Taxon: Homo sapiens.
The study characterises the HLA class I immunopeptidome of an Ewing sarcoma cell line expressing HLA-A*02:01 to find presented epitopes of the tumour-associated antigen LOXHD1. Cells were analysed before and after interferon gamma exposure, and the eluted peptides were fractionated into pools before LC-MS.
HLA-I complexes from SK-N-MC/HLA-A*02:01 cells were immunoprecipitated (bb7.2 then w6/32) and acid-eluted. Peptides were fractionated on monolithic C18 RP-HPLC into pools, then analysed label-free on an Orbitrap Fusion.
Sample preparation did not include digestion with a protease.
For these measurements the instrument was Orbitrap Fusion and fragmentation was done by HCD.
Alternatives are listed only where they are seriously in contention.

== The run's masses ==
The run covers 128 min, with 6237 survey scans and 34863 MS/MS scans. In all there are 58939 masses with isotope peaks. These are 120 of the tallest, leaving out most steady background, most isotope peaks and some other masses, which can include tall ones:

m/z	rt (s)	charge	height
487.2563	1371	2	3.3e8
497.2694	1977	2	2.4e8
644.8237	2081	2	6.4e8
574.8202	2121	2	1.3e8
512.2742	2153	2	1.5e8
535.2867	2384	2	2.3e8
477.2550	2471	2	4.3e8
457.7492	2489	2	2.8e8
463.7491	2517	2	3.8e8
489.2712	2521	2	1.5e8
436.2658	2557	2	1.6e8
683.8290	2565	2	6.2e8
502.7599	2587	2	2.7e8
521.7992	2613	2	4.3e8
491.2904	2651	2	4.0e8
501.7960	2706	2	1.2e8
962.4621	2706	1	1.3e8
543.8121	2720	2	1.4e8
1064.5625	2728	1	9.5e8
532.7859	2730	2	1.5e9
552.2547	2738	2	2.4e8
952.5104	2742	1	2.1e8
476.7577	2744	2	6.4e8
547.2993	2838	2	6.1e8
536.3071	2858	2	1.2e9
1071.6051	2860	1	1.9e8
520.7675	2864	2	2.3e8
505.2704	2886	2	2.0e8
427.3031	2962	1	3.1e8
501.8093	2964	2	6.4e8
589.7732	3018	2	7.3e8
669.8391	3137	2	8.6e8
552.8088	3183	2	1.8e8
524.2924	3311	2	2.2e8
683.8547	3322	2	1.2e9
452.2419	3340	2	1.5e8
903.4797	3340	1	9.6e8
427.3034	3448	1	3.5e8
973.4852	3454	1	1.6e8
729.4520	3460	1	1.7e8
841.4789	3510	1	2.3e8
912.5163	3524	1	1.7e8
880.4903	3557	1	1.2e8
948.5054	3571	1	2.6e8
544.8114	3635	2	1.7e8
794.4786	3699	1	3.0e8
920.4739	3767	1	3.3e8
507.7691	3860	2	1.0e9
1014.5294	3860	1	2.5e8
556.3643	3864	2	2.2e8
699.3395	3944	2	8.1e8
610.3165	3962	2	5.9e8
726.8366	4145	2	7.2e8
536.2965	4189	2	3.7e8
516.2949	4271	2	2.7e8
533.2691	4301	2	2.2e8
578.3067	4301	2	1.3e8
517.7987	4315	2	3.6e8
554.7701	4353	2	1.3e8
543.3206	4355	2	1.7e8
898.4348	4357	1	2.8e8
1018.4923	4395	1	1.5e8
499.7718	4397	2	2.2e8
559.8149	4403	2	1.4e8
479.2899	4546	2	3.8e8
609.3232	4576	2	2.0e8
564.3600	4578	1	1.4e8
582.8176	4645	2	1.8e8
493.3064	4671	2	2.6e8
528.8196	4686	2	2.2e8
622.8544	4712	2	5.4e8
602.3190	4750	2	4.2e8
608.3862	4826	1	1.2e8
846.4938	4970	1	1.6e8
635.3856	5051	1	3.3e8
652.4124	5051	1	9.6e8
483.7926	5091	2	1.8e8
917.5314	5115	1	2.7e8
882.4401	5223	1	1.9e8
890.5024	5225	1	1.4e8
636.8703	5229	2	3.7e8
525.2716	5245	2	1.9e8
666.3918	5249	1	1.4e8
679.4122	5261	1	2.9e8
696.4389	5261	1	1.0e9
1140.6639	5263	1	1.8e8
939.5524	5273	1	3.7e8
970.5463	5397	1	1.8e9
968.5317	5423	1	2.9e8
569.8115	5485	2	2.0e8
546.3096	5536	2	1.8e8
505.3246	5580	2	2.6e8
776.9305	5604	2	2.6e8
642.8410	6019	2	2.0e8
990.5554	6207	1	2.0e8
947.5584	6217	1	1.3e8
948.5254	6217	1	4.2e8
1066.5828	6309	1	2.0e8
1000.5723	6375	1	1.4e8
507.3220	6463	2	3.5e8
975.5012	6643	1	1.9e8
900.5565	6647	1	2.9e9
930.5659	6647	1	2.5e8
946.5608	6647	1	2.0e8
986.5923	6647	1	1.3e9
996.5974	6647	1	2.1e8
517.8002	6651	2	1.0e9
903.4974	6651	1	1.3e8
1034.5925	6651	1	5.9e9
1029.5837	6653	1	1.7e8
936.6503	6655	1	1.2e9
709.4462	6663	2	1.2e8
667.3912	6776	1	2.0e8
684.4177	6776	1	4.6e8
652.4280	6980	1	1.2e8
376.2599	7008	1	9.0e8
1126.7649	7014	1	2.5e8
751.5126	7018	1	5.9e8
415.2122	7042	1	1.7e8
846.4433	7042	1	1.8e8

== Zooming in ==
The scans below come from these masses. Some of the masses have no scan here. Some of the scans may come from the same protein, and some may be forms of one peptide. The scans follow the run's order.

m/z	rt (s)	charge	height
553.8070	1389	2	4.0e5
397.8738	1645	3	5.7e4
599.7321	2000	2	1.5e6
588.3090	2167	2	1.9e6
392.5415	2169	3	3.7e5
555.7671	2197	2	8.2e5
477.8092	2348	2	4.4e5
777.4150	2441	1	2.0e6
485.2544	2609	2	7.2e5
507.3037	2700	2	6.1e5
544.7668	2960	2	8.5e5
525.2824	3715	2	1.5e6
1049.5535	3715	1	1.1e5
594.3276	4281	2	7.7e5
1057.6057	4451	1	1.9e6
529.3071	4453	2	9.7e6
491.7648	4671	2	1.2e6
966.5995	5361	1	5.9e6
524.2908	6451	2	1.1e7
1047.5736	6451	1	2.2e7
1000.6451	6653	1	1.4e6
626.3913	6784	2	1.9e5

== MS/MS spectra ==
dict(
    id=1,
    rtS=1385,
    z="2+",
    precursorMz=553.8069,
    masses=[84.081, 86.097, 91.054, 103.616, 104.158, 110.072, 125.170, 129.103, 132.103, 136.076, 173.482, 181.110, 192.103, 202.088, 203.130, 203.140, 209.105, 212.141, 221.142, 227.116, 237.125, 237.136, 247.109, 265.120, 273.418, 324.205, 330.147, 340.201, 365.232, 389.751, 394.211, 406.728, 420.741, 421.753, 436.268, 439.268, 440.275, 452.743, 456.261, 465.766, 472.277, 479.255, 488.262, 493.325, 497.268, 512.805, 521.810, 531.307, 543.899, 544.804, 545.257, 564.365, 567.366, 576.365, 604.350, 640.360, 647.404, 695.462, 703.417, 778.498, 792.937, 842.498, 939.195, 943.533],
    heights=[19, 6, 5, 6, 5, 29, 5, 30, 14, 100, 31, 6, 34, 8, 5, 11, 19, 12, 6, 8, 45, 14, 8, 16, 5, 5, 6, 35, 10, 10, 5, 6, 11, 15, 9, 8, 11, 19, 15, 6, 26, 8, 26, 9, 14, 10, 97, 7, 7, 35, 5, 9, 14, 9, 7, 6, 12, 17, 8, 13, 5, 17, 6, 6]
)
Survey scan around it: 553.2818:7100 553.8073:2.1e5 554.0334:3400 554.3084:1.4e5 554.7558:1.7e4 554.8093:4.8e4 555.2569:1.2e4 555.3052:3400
Best hit: YTM[+15.9949]KKVHAL [99%]
Protein: Tissue factor pathway inhibitor (TFPI, P10646)
Explained peaks: 84.081 = imm. K-NH3; 86.097 = imm. L/I; 110.072 = imm. H; 132.103 = y1+; 136.076 = imm. Y; 181.110 = internal HA-CO; 203.140 = y2+; 209.105 = internal HA; 237.125 = a2+; 237.136 = internal VH; 247.109 = b2-H2O+; 265.120 = b2+; 340.201 = y3+; 365.232 = internal KVH; 389.751 = y7-CH4SO++; 421.753 = y7++; 436.268 = internal KVHA; 439.268 = y4+; 440.275 = y8-CH4SO++; 452.743 = b7++; 472.277 = y8++; 479.255 = b8-H2O++; 488.262 = b8++; 493.325 = internal KKVH; 521.810 = prec-CH4SO++; 544.804 = prec-H2O++; 567.366 = y5+; 604.350 = b5-CH4SO+; 695.462 = y6+; 703.417 = b6-CH4SO+; 778.498 = y7-CH4SO+; 842.498 = y7+

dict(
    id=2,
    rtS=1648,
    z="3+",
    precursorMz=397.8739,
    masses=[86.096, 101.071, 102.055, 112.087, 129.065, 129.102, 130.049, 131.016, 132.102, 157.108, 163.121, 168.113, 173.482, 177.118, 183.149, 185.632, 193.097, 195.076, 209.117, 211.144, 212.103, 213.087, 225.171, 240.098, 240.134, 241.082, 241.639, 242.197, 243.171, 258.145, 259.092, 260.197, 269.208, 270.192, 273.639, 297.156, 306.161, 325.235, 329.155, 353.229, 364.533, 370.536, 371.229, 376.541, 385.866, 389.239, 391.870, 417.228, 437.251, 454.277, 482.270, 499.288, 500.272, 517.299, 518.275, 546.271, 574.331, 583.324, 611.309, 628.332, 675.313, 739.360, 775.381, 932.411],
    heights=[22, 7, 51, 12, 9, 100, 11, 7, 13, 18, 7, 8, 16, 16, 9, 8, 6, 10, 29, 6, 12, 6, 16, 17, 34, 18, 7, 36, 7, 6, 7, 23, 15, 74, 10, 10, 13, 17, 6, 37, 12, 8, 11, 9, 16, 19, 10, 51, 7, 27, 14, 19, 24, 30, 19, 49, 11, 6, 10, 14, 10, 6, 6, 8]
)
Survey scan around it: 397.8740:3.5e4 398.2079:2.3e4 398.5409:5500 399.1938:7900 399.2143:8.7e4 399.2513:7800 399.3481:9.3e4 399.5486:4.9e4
Best hit: RLM[+15.9949]EEQEKL [99%]
Protein: Centrosomal P4.1-associated protein (CPAP, Q9HC77)
Explained peaks: 86.096 = imm. L/I; 101.071 = imm. Q; 102.055 = imm. E; 112.087 = imm. R-NH3; 132.102 = y1+; 209.117 = b3++; 240.134 = internal EK-H2O; 241.082 = internal EE-H2O; 242.197 = a2+; 243.171 = y2-NH3+; 258.145 = internal EK; 259.092 = internal EE; 260.197 = y2+; 270.192 = b2+; 273.639 = b4++; 329.155 = b5-H2O++; 353.229 = b3-CH4SO+; 371.229 = y3-H2O+; 376.541 = prec-CH4SO+++; 389.239 = y3+; 391.870 = prec-H2O+++; 417.228 = b3+; 482.270 = b4-CH4SO+; 499.288 = y4-H2O+; 500.272 = y4-NH3+; 517.299 = y4+; 518.275 = a4+; 546.271 = b4+; 628.332 = y5-H2O+; 675.313 = b5+; 775.381 = y6+; 932.411 = b7+

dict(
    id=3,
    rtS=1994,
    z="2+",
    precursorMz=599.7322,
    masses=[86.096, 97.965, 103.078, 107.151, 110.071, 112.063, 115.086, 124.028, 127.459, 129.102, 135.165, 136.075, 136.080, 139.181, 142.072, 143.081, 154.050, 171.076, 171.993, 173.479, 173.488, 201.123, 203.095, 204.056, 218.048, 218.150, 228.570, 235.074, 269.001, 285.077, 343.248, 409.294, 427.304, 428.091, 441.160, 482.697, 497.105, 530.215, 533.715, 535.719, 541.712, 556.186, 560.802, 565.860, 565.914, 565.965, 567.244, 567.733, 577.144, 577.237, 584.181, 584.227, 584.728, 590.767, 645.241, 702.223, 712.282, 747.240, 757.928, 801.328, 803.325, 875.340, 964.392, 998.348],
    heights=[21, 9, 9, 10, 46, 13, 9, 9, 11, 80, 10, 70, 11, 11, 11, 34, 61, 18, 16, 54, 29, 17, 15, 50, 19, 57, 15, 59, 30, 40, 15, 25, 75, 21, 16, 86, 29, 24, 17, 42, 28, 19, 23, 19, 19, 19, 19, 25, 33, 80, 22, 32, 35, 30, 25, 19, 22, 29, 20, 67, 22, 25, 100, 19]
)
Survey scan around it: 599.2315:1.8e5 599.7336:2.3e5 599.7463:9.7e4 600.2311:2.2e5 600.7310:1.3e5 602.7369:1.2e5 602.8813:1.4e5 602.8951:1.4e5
Best hit: unidentified

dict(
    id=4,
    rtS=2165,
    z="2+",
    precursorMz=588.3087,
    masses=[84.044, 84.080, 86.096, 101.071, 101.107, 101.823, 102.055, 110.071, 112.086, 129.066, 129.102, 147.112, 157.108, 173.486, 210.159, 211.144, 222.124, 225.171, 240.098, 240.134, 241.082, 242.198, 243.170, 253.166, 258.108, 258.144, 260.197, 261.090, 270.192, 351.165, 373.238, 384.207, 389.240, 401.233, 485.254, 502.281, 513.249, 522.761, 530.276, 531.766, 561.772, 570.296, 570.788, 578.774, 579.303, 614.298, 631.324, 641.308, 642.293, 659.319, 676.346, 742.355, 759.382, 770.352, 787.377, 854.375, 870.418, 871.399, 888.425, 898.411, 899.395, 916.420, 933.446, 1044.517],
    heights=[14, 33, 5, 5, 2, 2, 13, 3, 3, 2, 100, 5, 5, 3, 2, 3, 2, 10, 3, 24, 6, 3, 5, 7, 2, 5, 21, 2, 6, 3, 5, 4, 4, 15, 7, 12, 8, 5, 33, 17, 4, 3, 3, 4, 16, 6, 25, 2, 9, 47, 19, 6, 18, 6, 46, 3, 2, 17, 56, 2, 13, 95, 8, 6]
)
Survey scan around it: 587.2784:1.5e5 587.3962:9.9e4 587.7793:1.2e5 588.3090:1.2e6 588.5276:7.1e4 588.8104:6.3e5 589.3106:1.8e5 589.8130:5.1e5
Relative to scan 2, the neutral mass is about 16.00 Da lighter. The peaks in common include that scan's b2+, y2+ and y3+. Shifted by that mass: scan 2's b3+ to 401.233, b4+ to 530.276, b5+ to 659.319, b7+ to 916.420.
Best hit: RLMEEQEKL [99%]
Protein: Centrosomal P4.1-associated protein (CPAP, Q9HC77)
Explained peaks: 84.044 = imm. E-H2O; 84.080 = imm. K-NH3; 86.096 = imm. L/I; 101.071 = imm. Q; 101.107 = imm. K; 102.055 = imm. E; 112.086 = imm. R-NH3; 240.098 = internal EQ-H2O; 240.134 = internal EK-H2O; 242.198 = a2+; 243.170 = y2-NH3+; 253.166 = b2-NH3+; 258.108 = internal EQ; 258.144 = internal EK; 260.197 = y2+; 261.090 = internal ME; 270.192 = b2+; 373.238 = a3+; 384.207 = b3-NH3+; 389.240 = y3+; 401.233 = b3+; 502.281 = a4+; 513.249 = b4-NH3+; 522.761 = b8++; 530.276 = b4+; 579.303 = prec-H2O++; 631.324 = a5+; 641.308 = b5-H2O+; 642.293 = b5-NH3+; 659.319 = b5+; 759.382 = a6+; 770.352 = b6-NH3+; 787.377 = b6+; 888.425 = a7+; 898.411 = b7-H2O+; 899.395 = b7-NH3+; 916.420 = b7+; 1044.517 = b8+

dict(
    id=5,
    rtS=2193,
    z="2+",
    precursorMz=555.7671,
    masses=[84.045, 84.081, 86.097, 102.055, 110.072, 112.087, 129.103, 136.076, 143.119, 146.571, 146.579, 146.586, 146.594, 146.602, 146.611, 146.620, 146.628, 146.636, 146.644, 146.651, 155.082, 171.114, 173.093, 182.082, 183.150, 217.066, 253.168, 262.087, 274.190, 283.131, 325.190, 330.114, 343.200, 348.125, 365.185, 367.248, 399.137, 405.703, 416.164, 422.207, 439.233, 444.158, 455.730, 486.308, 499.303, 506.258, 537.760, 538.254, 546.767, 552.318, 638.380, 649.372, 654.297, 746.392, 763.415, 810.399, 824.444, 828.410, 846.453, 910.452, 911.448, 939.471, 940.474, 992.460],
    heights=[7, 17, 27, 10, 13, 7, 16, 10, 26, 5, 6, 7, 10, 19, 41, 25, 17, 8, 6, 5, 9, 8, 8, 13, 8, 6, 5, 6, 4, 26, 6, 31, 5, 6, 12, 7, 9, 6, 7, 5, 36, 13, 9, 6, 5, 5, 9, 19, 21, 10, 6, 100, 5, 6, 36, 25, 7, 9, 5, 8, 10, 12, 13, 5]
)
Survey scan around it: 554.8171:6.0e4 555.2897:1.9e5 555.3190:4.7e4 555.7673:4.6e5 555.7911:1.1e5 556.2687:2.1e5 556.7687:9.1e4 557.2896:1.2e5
Best hit: EAM[+15.9949]NPIRTY [99%]
Protein: Ephrin type-B receptor 3 (EPHB3, P54753)
Explained peaks: 84.045 = imm. E-H2O; 86.097 = imm. L/I; 102.055 = a1+; 112.087 = imm. R-NH3; 136.076 = imm. Y; 173.093 = a2+; 182.082 = y1+; 262.087 = internal M[+15.9949]N; 283.131 = y2+; 325.190 = y5++; 330.114 = b3-H2O+; 348.125 = b3+; 367.248 = internal PIR; 405.703 = b7-H2O++; 422.207 = y3-NH3+; 439.233 = y3+; 444.158 = b4-H2O+; 455.730 = y7++; 546.767 = prec-H2O++; 552.318 = y4+; 649.372 = y5+; 654.297 = b6-H2O+; 746.392 = y6-NH3+; 763.415 = y6+; 810.399 = b7-H2O+; 828.410 = b7+; 846.453 = y7-CH4SO+; 910.452 = y7+; 911.448 = b8-H2O+

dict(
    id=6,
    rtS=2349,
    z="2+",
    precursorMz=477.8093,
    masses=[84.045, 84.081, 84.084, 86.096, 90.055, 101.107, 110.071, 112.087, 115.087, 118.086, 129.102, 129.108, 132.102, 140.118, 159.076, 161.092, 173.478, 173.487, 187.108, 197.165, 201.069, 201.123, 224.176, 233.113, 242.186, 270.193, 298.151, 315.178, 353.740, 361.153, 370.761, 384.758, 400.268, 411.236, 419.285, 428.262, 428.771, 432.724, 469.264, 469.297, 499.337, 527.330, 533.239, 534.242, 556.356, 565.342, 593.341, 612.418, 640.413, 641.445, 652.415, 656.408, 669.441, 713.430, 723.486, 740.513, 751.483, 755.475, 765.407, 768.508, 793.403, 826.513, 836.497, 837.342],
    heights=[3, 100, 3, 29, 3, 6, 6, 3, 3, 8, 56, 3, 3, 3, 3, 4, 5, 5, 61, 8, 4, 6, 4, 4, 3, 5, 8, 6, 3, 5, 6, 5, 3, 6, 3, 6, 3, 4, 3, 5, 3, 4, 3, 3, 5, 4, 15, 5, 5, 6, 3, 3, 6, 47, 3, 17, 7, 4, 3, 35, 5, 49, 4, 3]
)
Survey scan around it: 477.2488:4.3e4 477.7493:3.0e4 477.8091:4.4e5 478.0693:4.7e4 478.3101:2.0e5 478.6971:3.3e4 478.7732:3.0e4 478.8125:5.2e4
Best hit: KLGTRLVPA [99%]
Protein: Caveolae-associated protein 1 (CAVIN1, Q6NZI2)
Explained peaks: 84.081 = imm. K-NH3; 86.096 = imm. L/I; 90.055 = y1+; 101.107 = a1+; 112.087 = imm. R-NH3; 159.076 = internal GT; 187.108 = y2+; 224.176 = b2-H2O+; 242.186 = b2+; 270.193 = internal RL; 315.178 = internal GTR; 384.758 = b7++; 428.262 = internal LGTR; 469.297 = prec-NH3++; 556.356 = b5+; 641.445 = a6+; 652.415 = b6-NH3+; 656.408 = y6+; 669.441 = b6+; 713.430 = y7+; 740.513 = a7+; 751.483 = b7-NH3+; 768.508 = b7+; 826.513 = y8+

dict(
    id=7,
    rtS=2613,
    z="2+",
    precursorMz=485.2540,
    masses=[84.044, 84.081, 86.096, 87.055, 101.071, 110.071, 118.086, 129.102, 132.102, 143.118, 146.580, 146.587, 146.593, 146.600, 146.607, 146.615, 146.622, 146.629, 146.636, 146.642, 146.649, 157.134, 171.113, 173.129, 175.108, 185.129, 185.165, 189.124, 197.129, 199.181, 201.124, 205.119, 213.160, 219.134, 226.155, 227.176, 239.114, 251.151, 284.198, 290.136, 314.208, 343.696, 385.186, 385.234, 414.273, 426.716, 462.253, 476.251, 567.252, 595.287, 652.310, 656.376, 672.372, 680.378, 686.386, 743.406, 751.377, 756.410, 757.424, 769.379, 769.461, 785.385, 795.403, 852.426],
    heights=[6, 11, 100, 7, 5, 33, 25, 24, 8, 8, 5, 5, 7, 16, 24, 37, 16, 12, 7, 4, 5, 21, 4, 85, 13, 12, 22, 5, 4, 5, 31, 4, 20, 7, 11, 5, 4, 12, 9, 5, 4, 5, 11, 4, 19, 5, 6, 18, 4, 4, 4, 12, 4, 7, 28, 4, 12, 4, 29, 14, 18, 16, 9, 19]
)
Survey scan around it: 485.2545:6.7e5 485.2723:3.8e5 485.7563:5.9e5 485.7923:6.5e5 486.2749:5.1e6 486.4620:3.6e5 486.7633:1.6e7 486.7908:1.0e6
Best hit: SLLHTQDGV [98%]
Protein: Serine/threonine-protein kinase 40 (STK40, Q8N2I9)
Explained peaks: 84.044 = imm. Q-NH3; 86.096 = imm. L/I; 101.071 = imm. Q; 110.071 = imm. H; 118.086 = y1+; 173.129 = a2+; 175.108 = y2+; 199.181 = internal LL-CO; 201.124 = b2+; 227.176 = internal LL; 239.114 = internal HT; 251.151 = internal LH; 290.136 = y3+; 314.208 = b3+; 426.716 = b8++; 476.251 = prec-H2O++; 680.378 = b6+; 751.377 = y7-H2O+; 769.379 = y7+; 795.403 = b7+; 852.426 = b8+

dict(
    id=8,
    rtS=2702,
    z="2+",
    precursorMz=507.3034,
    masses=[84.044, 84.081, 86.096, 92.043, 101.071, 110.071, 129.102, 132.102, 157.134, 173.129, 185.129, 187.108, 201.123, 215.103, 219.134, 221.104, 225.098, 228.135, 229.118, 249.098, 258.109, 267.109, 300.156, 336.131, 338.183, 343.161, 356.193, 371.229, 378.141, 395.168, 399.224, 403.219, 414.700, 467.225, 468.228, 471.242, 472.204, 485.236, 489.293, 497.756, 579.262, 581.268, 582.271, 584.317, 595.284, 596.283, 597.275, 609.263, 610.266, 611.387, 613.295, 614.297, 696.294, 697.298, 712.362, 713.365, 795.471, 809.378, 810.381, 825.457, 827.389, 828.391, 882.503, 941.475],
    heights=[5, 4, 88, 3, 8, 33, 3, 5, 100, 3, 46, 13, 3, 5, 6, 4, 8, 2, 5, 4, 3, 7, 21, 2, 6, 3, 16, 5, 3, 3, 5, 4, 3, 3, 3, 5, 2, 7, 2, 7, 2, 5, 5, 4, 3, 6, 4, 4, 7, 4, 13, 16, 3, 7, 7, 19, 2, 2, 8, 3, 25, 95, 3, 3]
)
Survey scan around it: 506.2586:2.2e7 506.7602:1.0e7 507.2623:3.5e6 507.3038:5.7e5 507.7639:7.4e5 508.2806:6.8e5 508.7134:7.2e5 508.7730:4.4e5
Best hit: KLIQQPSSI [60%]; or INQLNVLSL [5%]
The fragments do not clearly separate these candidates.
Protein: Tubulin polyglutamylase TTLL7 (TTLL7, Q6ZT98), if the peptide is right
Explained peaks (best match): 84.044 = imm. Q-NH3; 84.081 = imm. K-NH3; 86.096 = imm. L/I; 101.071 = imm. Q; 132.102 = y1+; 201.123 = y2-H2O+; 219.134 = y2+; 403.219 = y4+; 611.387 = b5+; 795.471 = b7+; 882.503 = b8+
Probably co-isolated: ALDVQEHSL, 2+, precursor 506.26. Ions: 185.129 = b2+; 300.156 = b3+; 356.193 = y3+; 399.224 = b4+; 485.236 = y4+; 613.295 = y5+; 712.362 = y6+; 827.389 = y7+

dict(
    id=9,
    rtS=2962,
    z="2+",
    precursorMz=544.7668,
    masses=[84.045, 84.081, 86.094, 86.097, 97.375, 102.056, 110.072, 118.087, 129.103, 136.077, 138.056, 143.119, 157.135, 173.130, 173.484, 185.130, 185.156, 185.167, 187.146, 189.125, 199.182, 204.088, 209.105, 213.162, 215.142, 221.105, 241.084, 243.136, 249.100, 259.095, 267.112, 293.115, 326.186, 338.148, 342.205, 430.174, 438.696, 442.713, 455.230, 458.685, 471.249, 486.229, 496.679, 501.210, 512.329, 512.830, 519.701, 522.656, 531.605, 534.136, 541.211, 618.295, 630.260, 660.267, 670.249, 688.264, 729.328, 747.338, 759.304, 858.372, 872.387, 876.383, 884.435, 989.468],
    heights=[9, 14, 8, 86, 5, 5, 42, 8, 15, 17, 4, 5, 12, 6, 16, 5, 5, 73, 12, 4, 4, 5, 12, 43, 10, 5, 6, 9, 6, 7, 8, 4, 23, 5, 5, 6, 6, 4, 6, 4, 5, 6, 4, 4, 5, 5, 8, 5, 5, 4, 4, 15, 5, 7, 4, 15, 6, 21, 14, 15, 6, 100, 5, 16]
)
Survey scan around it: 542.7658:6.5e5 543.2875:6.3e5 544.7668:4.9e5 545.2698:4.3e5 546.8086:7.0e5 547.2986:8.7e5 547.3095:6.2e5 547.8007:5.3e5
Best hit: VLEEYEHAV [99%]
Protein: 3-oxoacyl-[acyl-carrier-protein] synthase, mitochondrial (OXSM, Q9NWU1)
Explained peaks: 84.045 = imm. E-H2O; 86.097 = imm. L/I; 102.056 = imm. E; 110.072 = imm. H; 118.087 = y1+; 136.077 = imm. Y; 185.167 = a2+; 189.125 = y2+; 209.105 = internal HA; 213.162 = b2+; 215.142 = internal LE-CO; 241.084 = internal EE-H2O; 243.136 = internal LE; 249.100 = internal EH-H2O; 259.095 = internal EE; 267.112 = internal EH; 293.115 = internal EY; 326.186 = y3+; 338.148 = internal EHA; 342.205 = b3+; 430.174 = internal YEH; 438.696 = y7++; 455.230 = y4+; 471.249 = b4+; 486.229 = b8++; 618.295 = y5+; 729.328 = y6-H2O+; 747.338 = y6+; 858.372 = y7-H2O+; 876.383 = y7+; 989.468 = y8+

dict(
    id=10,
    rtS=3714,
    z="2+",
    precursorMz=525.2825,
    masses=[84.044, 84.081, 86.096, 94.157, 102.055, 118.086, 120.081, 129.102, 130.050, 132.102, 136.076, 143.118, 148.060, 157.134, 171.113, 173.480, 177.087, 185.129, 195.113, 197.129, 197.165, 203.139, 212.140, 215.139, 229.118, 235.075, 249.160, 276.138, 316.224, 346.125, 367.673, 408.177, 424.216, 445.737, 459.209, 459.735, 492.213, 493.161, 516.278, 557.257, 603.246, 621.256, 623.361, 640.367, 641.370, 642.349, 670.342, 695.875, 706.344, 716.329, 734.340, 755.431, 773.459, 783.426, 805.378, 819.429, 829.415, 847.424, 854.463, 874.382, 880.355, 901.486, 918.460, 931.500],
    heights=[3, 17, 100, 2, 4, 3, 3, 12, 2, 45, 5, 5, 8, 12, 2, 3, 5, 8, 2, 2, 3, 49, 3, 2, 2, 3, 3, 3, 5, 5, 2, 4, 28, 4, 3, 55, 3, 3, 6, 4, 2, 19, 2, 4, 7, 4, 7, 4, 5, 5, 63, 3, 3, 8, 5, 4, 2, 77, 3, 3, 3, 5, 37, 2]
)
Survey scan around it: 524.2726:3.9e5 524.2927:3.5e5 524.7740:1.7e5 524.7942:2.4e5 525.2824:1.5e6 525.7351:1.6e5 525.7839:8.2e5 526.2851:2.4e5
Best hit: KM[+15.9949]SEEILAL [99%]
Protein: Tetratricopeptide repeat protein 17 (TTC17, Q96AE7)
Explained peaks: 84.044 = imm. E-H2O; 84.081 = imm. K-NH3; 86.096 = imm. L/I; 102.055 = imm. E; 132.102 = y1+; 185.129 = y2-H2O+; 203.139 = y2+; 212.140 = b2-CH4SO+; 235.075 = internal M[+15.9949]S; 276.138 = b2+; 316.224 = y3+; 346.125 = internal SEE; 367.673 = b6++; 424.216 = b7++; 459.209 = internal SEEI; 459.735 = b8++; 492.213 = b4+; 493.161 = internal M[+15.9949]SEE; 516.278 = prec-H2O++; 557.257 = b5-CH4SO+; 603.246 = b5-H2O+; 621.256 = b5+; 670.342 = b6-CH4SO+; 706.344 = a6+; 716.329 = b6-H2O+; 734.340 = b6+; 783.426 = b7-CH4SO+; 819.429 = a7+; 829.415 = b7-H2O+; 847.424 = b7+; 854.463 = b8-CH4SO+; 918.460 = b8+

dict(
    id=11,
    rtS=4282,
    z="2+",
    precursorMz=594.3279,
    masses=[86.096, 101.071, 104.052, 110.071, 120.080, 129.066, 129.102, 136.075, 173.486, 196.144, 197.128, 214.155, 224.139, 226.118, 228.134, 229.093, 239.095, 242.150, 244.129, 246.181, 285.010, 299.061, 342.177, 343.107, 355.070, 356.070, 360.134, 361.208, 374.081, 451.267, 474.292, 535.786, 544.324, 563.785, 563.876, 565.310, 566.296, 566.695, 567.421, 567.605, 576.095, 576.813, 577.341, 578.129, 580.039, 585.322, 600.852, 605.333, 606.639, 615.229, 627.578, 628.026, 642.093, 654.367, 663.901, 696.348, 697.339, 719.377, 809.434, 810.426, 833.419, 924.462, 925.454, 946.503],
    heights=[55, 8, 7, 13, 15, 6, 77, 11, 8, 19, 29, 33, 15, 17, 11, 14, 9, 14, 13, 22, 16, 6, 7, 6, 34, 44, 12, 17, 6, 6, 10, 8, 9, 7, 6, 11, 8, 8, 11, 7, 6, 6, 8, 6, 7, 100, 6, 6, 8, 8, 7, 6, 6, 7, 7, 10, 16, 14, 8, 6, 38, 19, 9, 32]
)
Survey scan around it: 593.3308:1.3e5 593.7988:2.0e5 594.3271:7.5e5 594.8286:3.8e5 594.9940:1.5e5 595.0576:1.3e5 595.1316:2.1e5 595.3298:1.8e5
Best hit: QLINNMLDKV [99%]
Protein: Phosphoglycerate kinase 1 (PGK1, P00558)
Explained peaks: 86.096 = imm. L/I; 101.071 = a1+; 104.052 = imm. M; 214.155 = a2+; 224.139 = b2-H2O+; 228.134 = internal IN; 229.093 = internal NN; 242.150 = b2+; 244.129 = internal DK; 246.181 = y2+; 342.177 = internal INN; 360.134 = internal NNM; 361.208 = y3+; 451.267 = b4-H2O+; 474.292 = y4+; 535.786 = b9++; 565.310 = b5-H2O+; 566.296 = b5-NH3+; 585.322 = prec-H2O++; 605.333 = y5+; 696.348 = b6-H2O+; 697.339 = b6-NH3+; 719.377 = y6+; 809.434 = b7-H2O+; 810.426 = b7-NH3+; 833.419 = y7+; 924.462 = b8-H2O+; 946.503 = y8+

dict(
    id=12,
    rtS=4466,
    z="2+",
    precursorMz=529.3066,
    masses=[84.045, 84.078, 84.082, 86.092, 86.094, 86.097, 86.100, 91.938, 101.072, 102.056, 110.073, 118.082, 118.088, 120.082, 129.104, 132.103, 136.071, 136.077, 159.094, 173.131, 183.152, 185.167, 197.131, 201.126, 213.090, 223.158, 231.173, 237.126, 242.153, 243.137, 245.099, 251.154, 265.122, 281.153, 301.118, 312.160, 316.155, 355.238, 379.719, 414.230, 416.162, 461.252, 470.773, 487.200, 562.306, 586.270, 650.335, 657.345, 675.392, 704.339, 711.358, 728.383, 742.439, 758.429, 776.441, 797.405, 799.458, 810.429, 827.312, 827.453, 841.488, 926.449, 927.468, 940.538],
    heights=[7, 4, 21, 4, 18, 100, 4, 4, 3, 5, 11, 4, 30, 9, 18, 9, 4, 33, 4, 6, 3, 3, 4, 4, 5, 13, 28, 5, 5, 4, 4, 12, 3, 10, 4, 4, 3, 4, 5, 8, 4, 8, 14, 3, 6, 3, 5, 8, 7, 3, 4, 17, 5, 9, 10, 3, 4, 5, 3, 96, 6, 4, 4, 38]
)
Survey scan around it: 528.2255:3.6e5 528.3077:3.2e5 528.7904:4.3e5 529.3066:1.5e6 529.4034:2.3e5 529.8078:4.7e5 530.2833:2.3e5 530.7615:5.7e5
Best hit: KLWNDAVIV [99%]
Protein: Tetratricopeptide repeat protein 17 (TTC17, Q96AE7)
Explained peaks: 84.082 = imm. K-NH3; 86.097 = imm. L/I; 118.088 = y1+; 159.094 = imm. W; 231.173 = y2+; 301.118 = internal NDA; 414.230 = b7++; 416.162 = internal WND; 470.773 = b8++; 487.200 = internal WNDA; 657.345 = b5+; 711.358 = b6-NH3+; 728.383 = b6+; 799.458 = a7+; 810.429 = b7-NH3+; 827.453 = b7+; 940.538 = b8+

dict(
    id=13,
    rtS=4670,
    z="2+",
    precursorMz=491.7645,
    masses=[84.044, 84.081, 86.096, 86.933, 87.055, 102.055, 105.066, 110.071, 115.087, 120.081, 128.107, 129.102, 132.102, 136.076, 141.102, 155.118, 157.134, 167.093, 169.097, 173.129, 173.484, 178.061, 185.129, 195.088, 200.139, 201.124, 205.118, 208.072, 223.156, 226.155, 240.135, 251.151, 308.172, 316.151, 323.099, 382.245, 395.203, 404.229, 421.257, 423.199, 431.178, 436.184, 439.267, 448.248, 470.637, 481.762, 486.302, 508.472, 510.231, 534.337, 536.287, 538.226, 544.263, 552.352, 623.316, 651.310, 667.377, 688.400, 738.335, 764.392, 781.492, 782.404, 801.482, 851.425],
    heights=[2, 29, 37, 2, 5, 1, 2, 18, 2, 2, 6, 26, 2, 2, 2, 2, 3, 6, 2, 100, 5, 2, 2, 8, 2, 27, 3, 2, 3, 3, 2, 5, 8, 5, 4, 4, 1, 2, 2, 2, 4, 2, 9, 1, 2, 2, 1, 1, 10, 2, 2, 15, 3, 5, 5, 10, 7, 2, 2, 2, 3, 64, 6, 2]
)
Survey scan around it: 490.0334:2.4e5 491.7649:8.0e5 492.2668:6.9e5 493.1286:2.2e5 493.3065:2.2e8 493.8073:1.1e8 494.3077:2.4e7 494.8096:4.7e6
Best hit: SIDDIGHLI [99%]
Protein: Tetratricopeptide repeat protein 17 (TTC17, Q96AE7)
Explained peaks: 86.096 = imm. L/I; 110.071 = imm. H; 132.102 = y1+; 167.093 = internal GH-CO; 173.129 = a2+; 195.088 = internal GH; 201.124 = b2+; 223.156 = internal HL-CO; 251.151 = internal HL; 308.172 = internal IGH; 316.151 = b3+; 382.245 = y3+; 421.257 = y4-H2O+; 423.199 = internal DIGH; 431.178 = b4+; 439.267 = y4+; 448.248 = y8++; 544.263 = b5+; 552.352 = y5+; 667.377 = y6+; 738.335 = b7+; 764.392 = y7-H2O+; 782.404 = y7+; 851.425 = b8+

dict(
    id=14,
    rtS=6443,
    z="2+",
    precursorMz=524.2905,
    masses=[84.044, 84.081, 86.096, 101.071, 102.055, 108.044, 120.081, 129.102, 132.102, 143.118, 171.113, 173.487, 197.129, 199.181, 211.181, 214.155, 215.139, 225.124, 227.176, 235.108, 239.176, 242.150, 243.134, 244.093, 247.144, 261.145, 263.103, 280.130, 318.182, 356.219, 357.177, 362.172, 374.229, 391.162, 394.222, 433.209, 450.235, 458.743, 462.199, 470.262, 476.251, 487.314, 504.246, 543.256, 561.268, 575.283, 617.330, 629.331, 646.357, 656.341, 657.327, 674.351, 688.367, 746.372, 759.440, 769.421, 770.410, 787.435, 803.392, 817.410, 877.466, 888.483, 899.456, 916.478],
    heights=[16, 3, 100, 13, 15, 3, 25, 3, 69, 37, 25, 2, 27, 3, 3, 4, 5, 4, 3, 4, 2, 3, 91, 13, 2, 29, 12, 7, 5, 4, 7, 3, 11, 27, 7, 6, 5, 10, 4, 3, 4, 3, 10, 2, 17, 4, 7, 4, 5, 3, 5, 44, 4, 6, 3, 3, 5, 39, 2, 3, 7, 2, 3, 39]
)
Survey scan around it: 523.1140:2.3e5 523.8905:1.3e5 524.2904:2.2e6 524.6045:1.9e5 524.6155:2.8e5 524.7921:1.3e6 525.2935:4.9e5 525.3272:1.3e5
Best hit: AVFDQIIEL [99%]
Protein: Gamma-tubulin complex component 3 (TUBGCP3, Q96CW5)
Explained peaks: 84.044 = imm. E-H2O; 86.096 = imm. L/I; 101.071 = imm. Q; 102.055 = imm. E; 120.081 = imm. F; 132.102 = y1+; 143.118 = a2+; 171.113 = b2+; 199.181 = internal II-CO; 214.155 = internal QI-CO; 227.176 = internal II; 235.108 = internal FD-CO; 242.150 = internal QI; 243.134 = y2-H2O+; 244.093 = internal DQ; 247.144 = internal VF; 261.145 = y2+; 263.103 = internal FD; 318.182 = b3+; 356.219 = y3-H2O+; 357.177 = internal DQI; 362.172 = internal VFD; 374.229 = y3+; 391.162 = internal FDQ; 433.209 = b4+; 470.262 = internal DQII; 487.314 = y4+; 504.246 = internal FDQI; 543.256 = b5-H2O+; 561.268 = b5+; 646.357 = a6+; 656.341 = b6-H2O+; 657.327 = b6-NH3+; 674.351 = b6+; 759.440 = a7+; 769.421 = b7-H2O+; 770.410 = b7-NH3+; 787.435 = b7+; 877.466 = y7+; 888.483 = a8+; 899.456 = b8-NH3+; 916.478 = b8+

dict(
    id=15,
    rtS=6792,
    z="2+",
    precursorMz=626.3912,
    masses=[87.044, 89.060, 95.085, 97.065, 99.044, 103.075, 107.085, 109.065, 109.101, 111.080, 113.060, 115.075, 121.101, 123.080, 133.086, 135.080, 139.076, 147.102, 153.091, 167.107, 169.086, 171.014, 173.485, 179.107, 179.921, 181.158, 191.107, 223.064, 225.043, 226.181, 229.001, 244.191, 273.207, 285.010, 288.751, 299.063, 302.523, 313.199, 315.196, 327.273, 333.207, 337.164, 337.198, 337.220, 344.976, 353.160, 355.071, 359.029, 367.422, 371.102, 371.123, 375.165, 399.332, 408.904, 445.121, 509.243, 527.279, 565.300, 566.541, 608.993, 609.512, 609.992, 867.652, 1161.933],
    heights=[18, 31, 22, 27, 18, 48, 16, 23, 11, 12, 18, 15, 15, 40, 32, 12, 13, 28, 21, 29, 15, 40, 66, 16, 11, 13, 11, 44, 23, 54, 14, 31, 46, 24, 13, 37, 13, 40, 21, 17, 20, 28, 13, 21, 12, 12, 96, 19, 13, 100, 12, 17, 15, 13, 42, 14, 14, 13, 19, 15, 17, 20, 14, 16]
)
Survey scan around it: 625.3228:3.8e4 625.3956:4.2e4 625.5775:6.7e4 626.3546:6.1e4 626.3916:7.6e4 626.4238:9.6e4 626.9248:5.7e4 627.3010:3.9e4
Best hit: no reliable match

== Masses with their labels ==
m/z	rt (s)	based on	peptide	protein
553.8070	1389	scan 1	YTM[+15.9949]KKVHAL	TFPI
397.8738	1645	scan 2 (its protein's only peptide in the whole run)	RLM[+15.9949]EEQEKL	CPAP (rests on one peptide)
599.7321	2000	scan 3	unlabelled	-
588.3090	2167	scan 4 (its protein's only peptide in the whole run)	RLMEEQEKL	CPAP (rests on one peptide)
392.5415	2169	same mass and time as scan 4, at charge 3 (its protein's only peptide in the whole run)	RLMEEQEKL	CPAP (rests on one peptide)
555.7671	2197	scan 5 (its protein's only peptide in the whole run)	EAM[+15.9949]NPIRTY	EPHB3 (rests on one peptide)
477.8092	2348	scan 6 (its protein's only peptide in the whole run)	KLGTRLVPA	CAVIN1 (rests on one peptide)
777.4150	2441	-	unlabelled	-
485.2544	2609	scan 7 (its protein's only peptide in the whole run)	SLLHTQDGV	STK40 (rests on one peptide)
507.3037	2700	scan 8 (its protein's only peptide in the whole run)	KLIQQPSSI (uncertain)	TTLL7, if the peptide is right (rests on one peptide)
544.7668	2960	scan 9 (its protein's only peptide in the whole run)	VLEEYEHAV	OXSM (rests on one peptide)
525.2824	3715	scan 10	KM[+15.9949]SEEILAL	TTC17
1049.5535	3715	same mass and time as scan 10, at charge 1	KM[+15.9949]SEEILAL	TTC17
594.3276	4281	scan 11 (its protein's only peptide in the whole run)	QLINNMLDKV	PGK1 (rests on one peptide)
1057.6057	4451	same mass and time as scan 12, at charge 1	KLWNDAVIV	TTC17
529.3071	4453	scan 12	KLWNDAVIV	TTC17
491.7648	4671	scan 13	SIDDIGHLI	TTC17
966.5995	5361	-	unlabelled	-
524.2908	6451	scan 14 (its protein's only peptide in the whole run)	AVFDQIIEL	TUBGCP3 (rests on one peptide)
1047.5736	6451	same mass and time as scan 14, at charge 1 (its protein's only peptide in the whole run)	AVFDQIIEL	TUBGCP3 (rests on one peptide)
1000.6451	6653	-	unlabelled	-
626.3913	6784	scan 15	unlabelled	-

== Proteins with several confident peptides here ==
- Scans 10, 12 and 13: 3 peptides of Tetratricopeptide repeat protein 17 (TTC17, Q96AE7). These scans cover residues 207-215, 770-778 and 1065-1073 of its 1141 residues.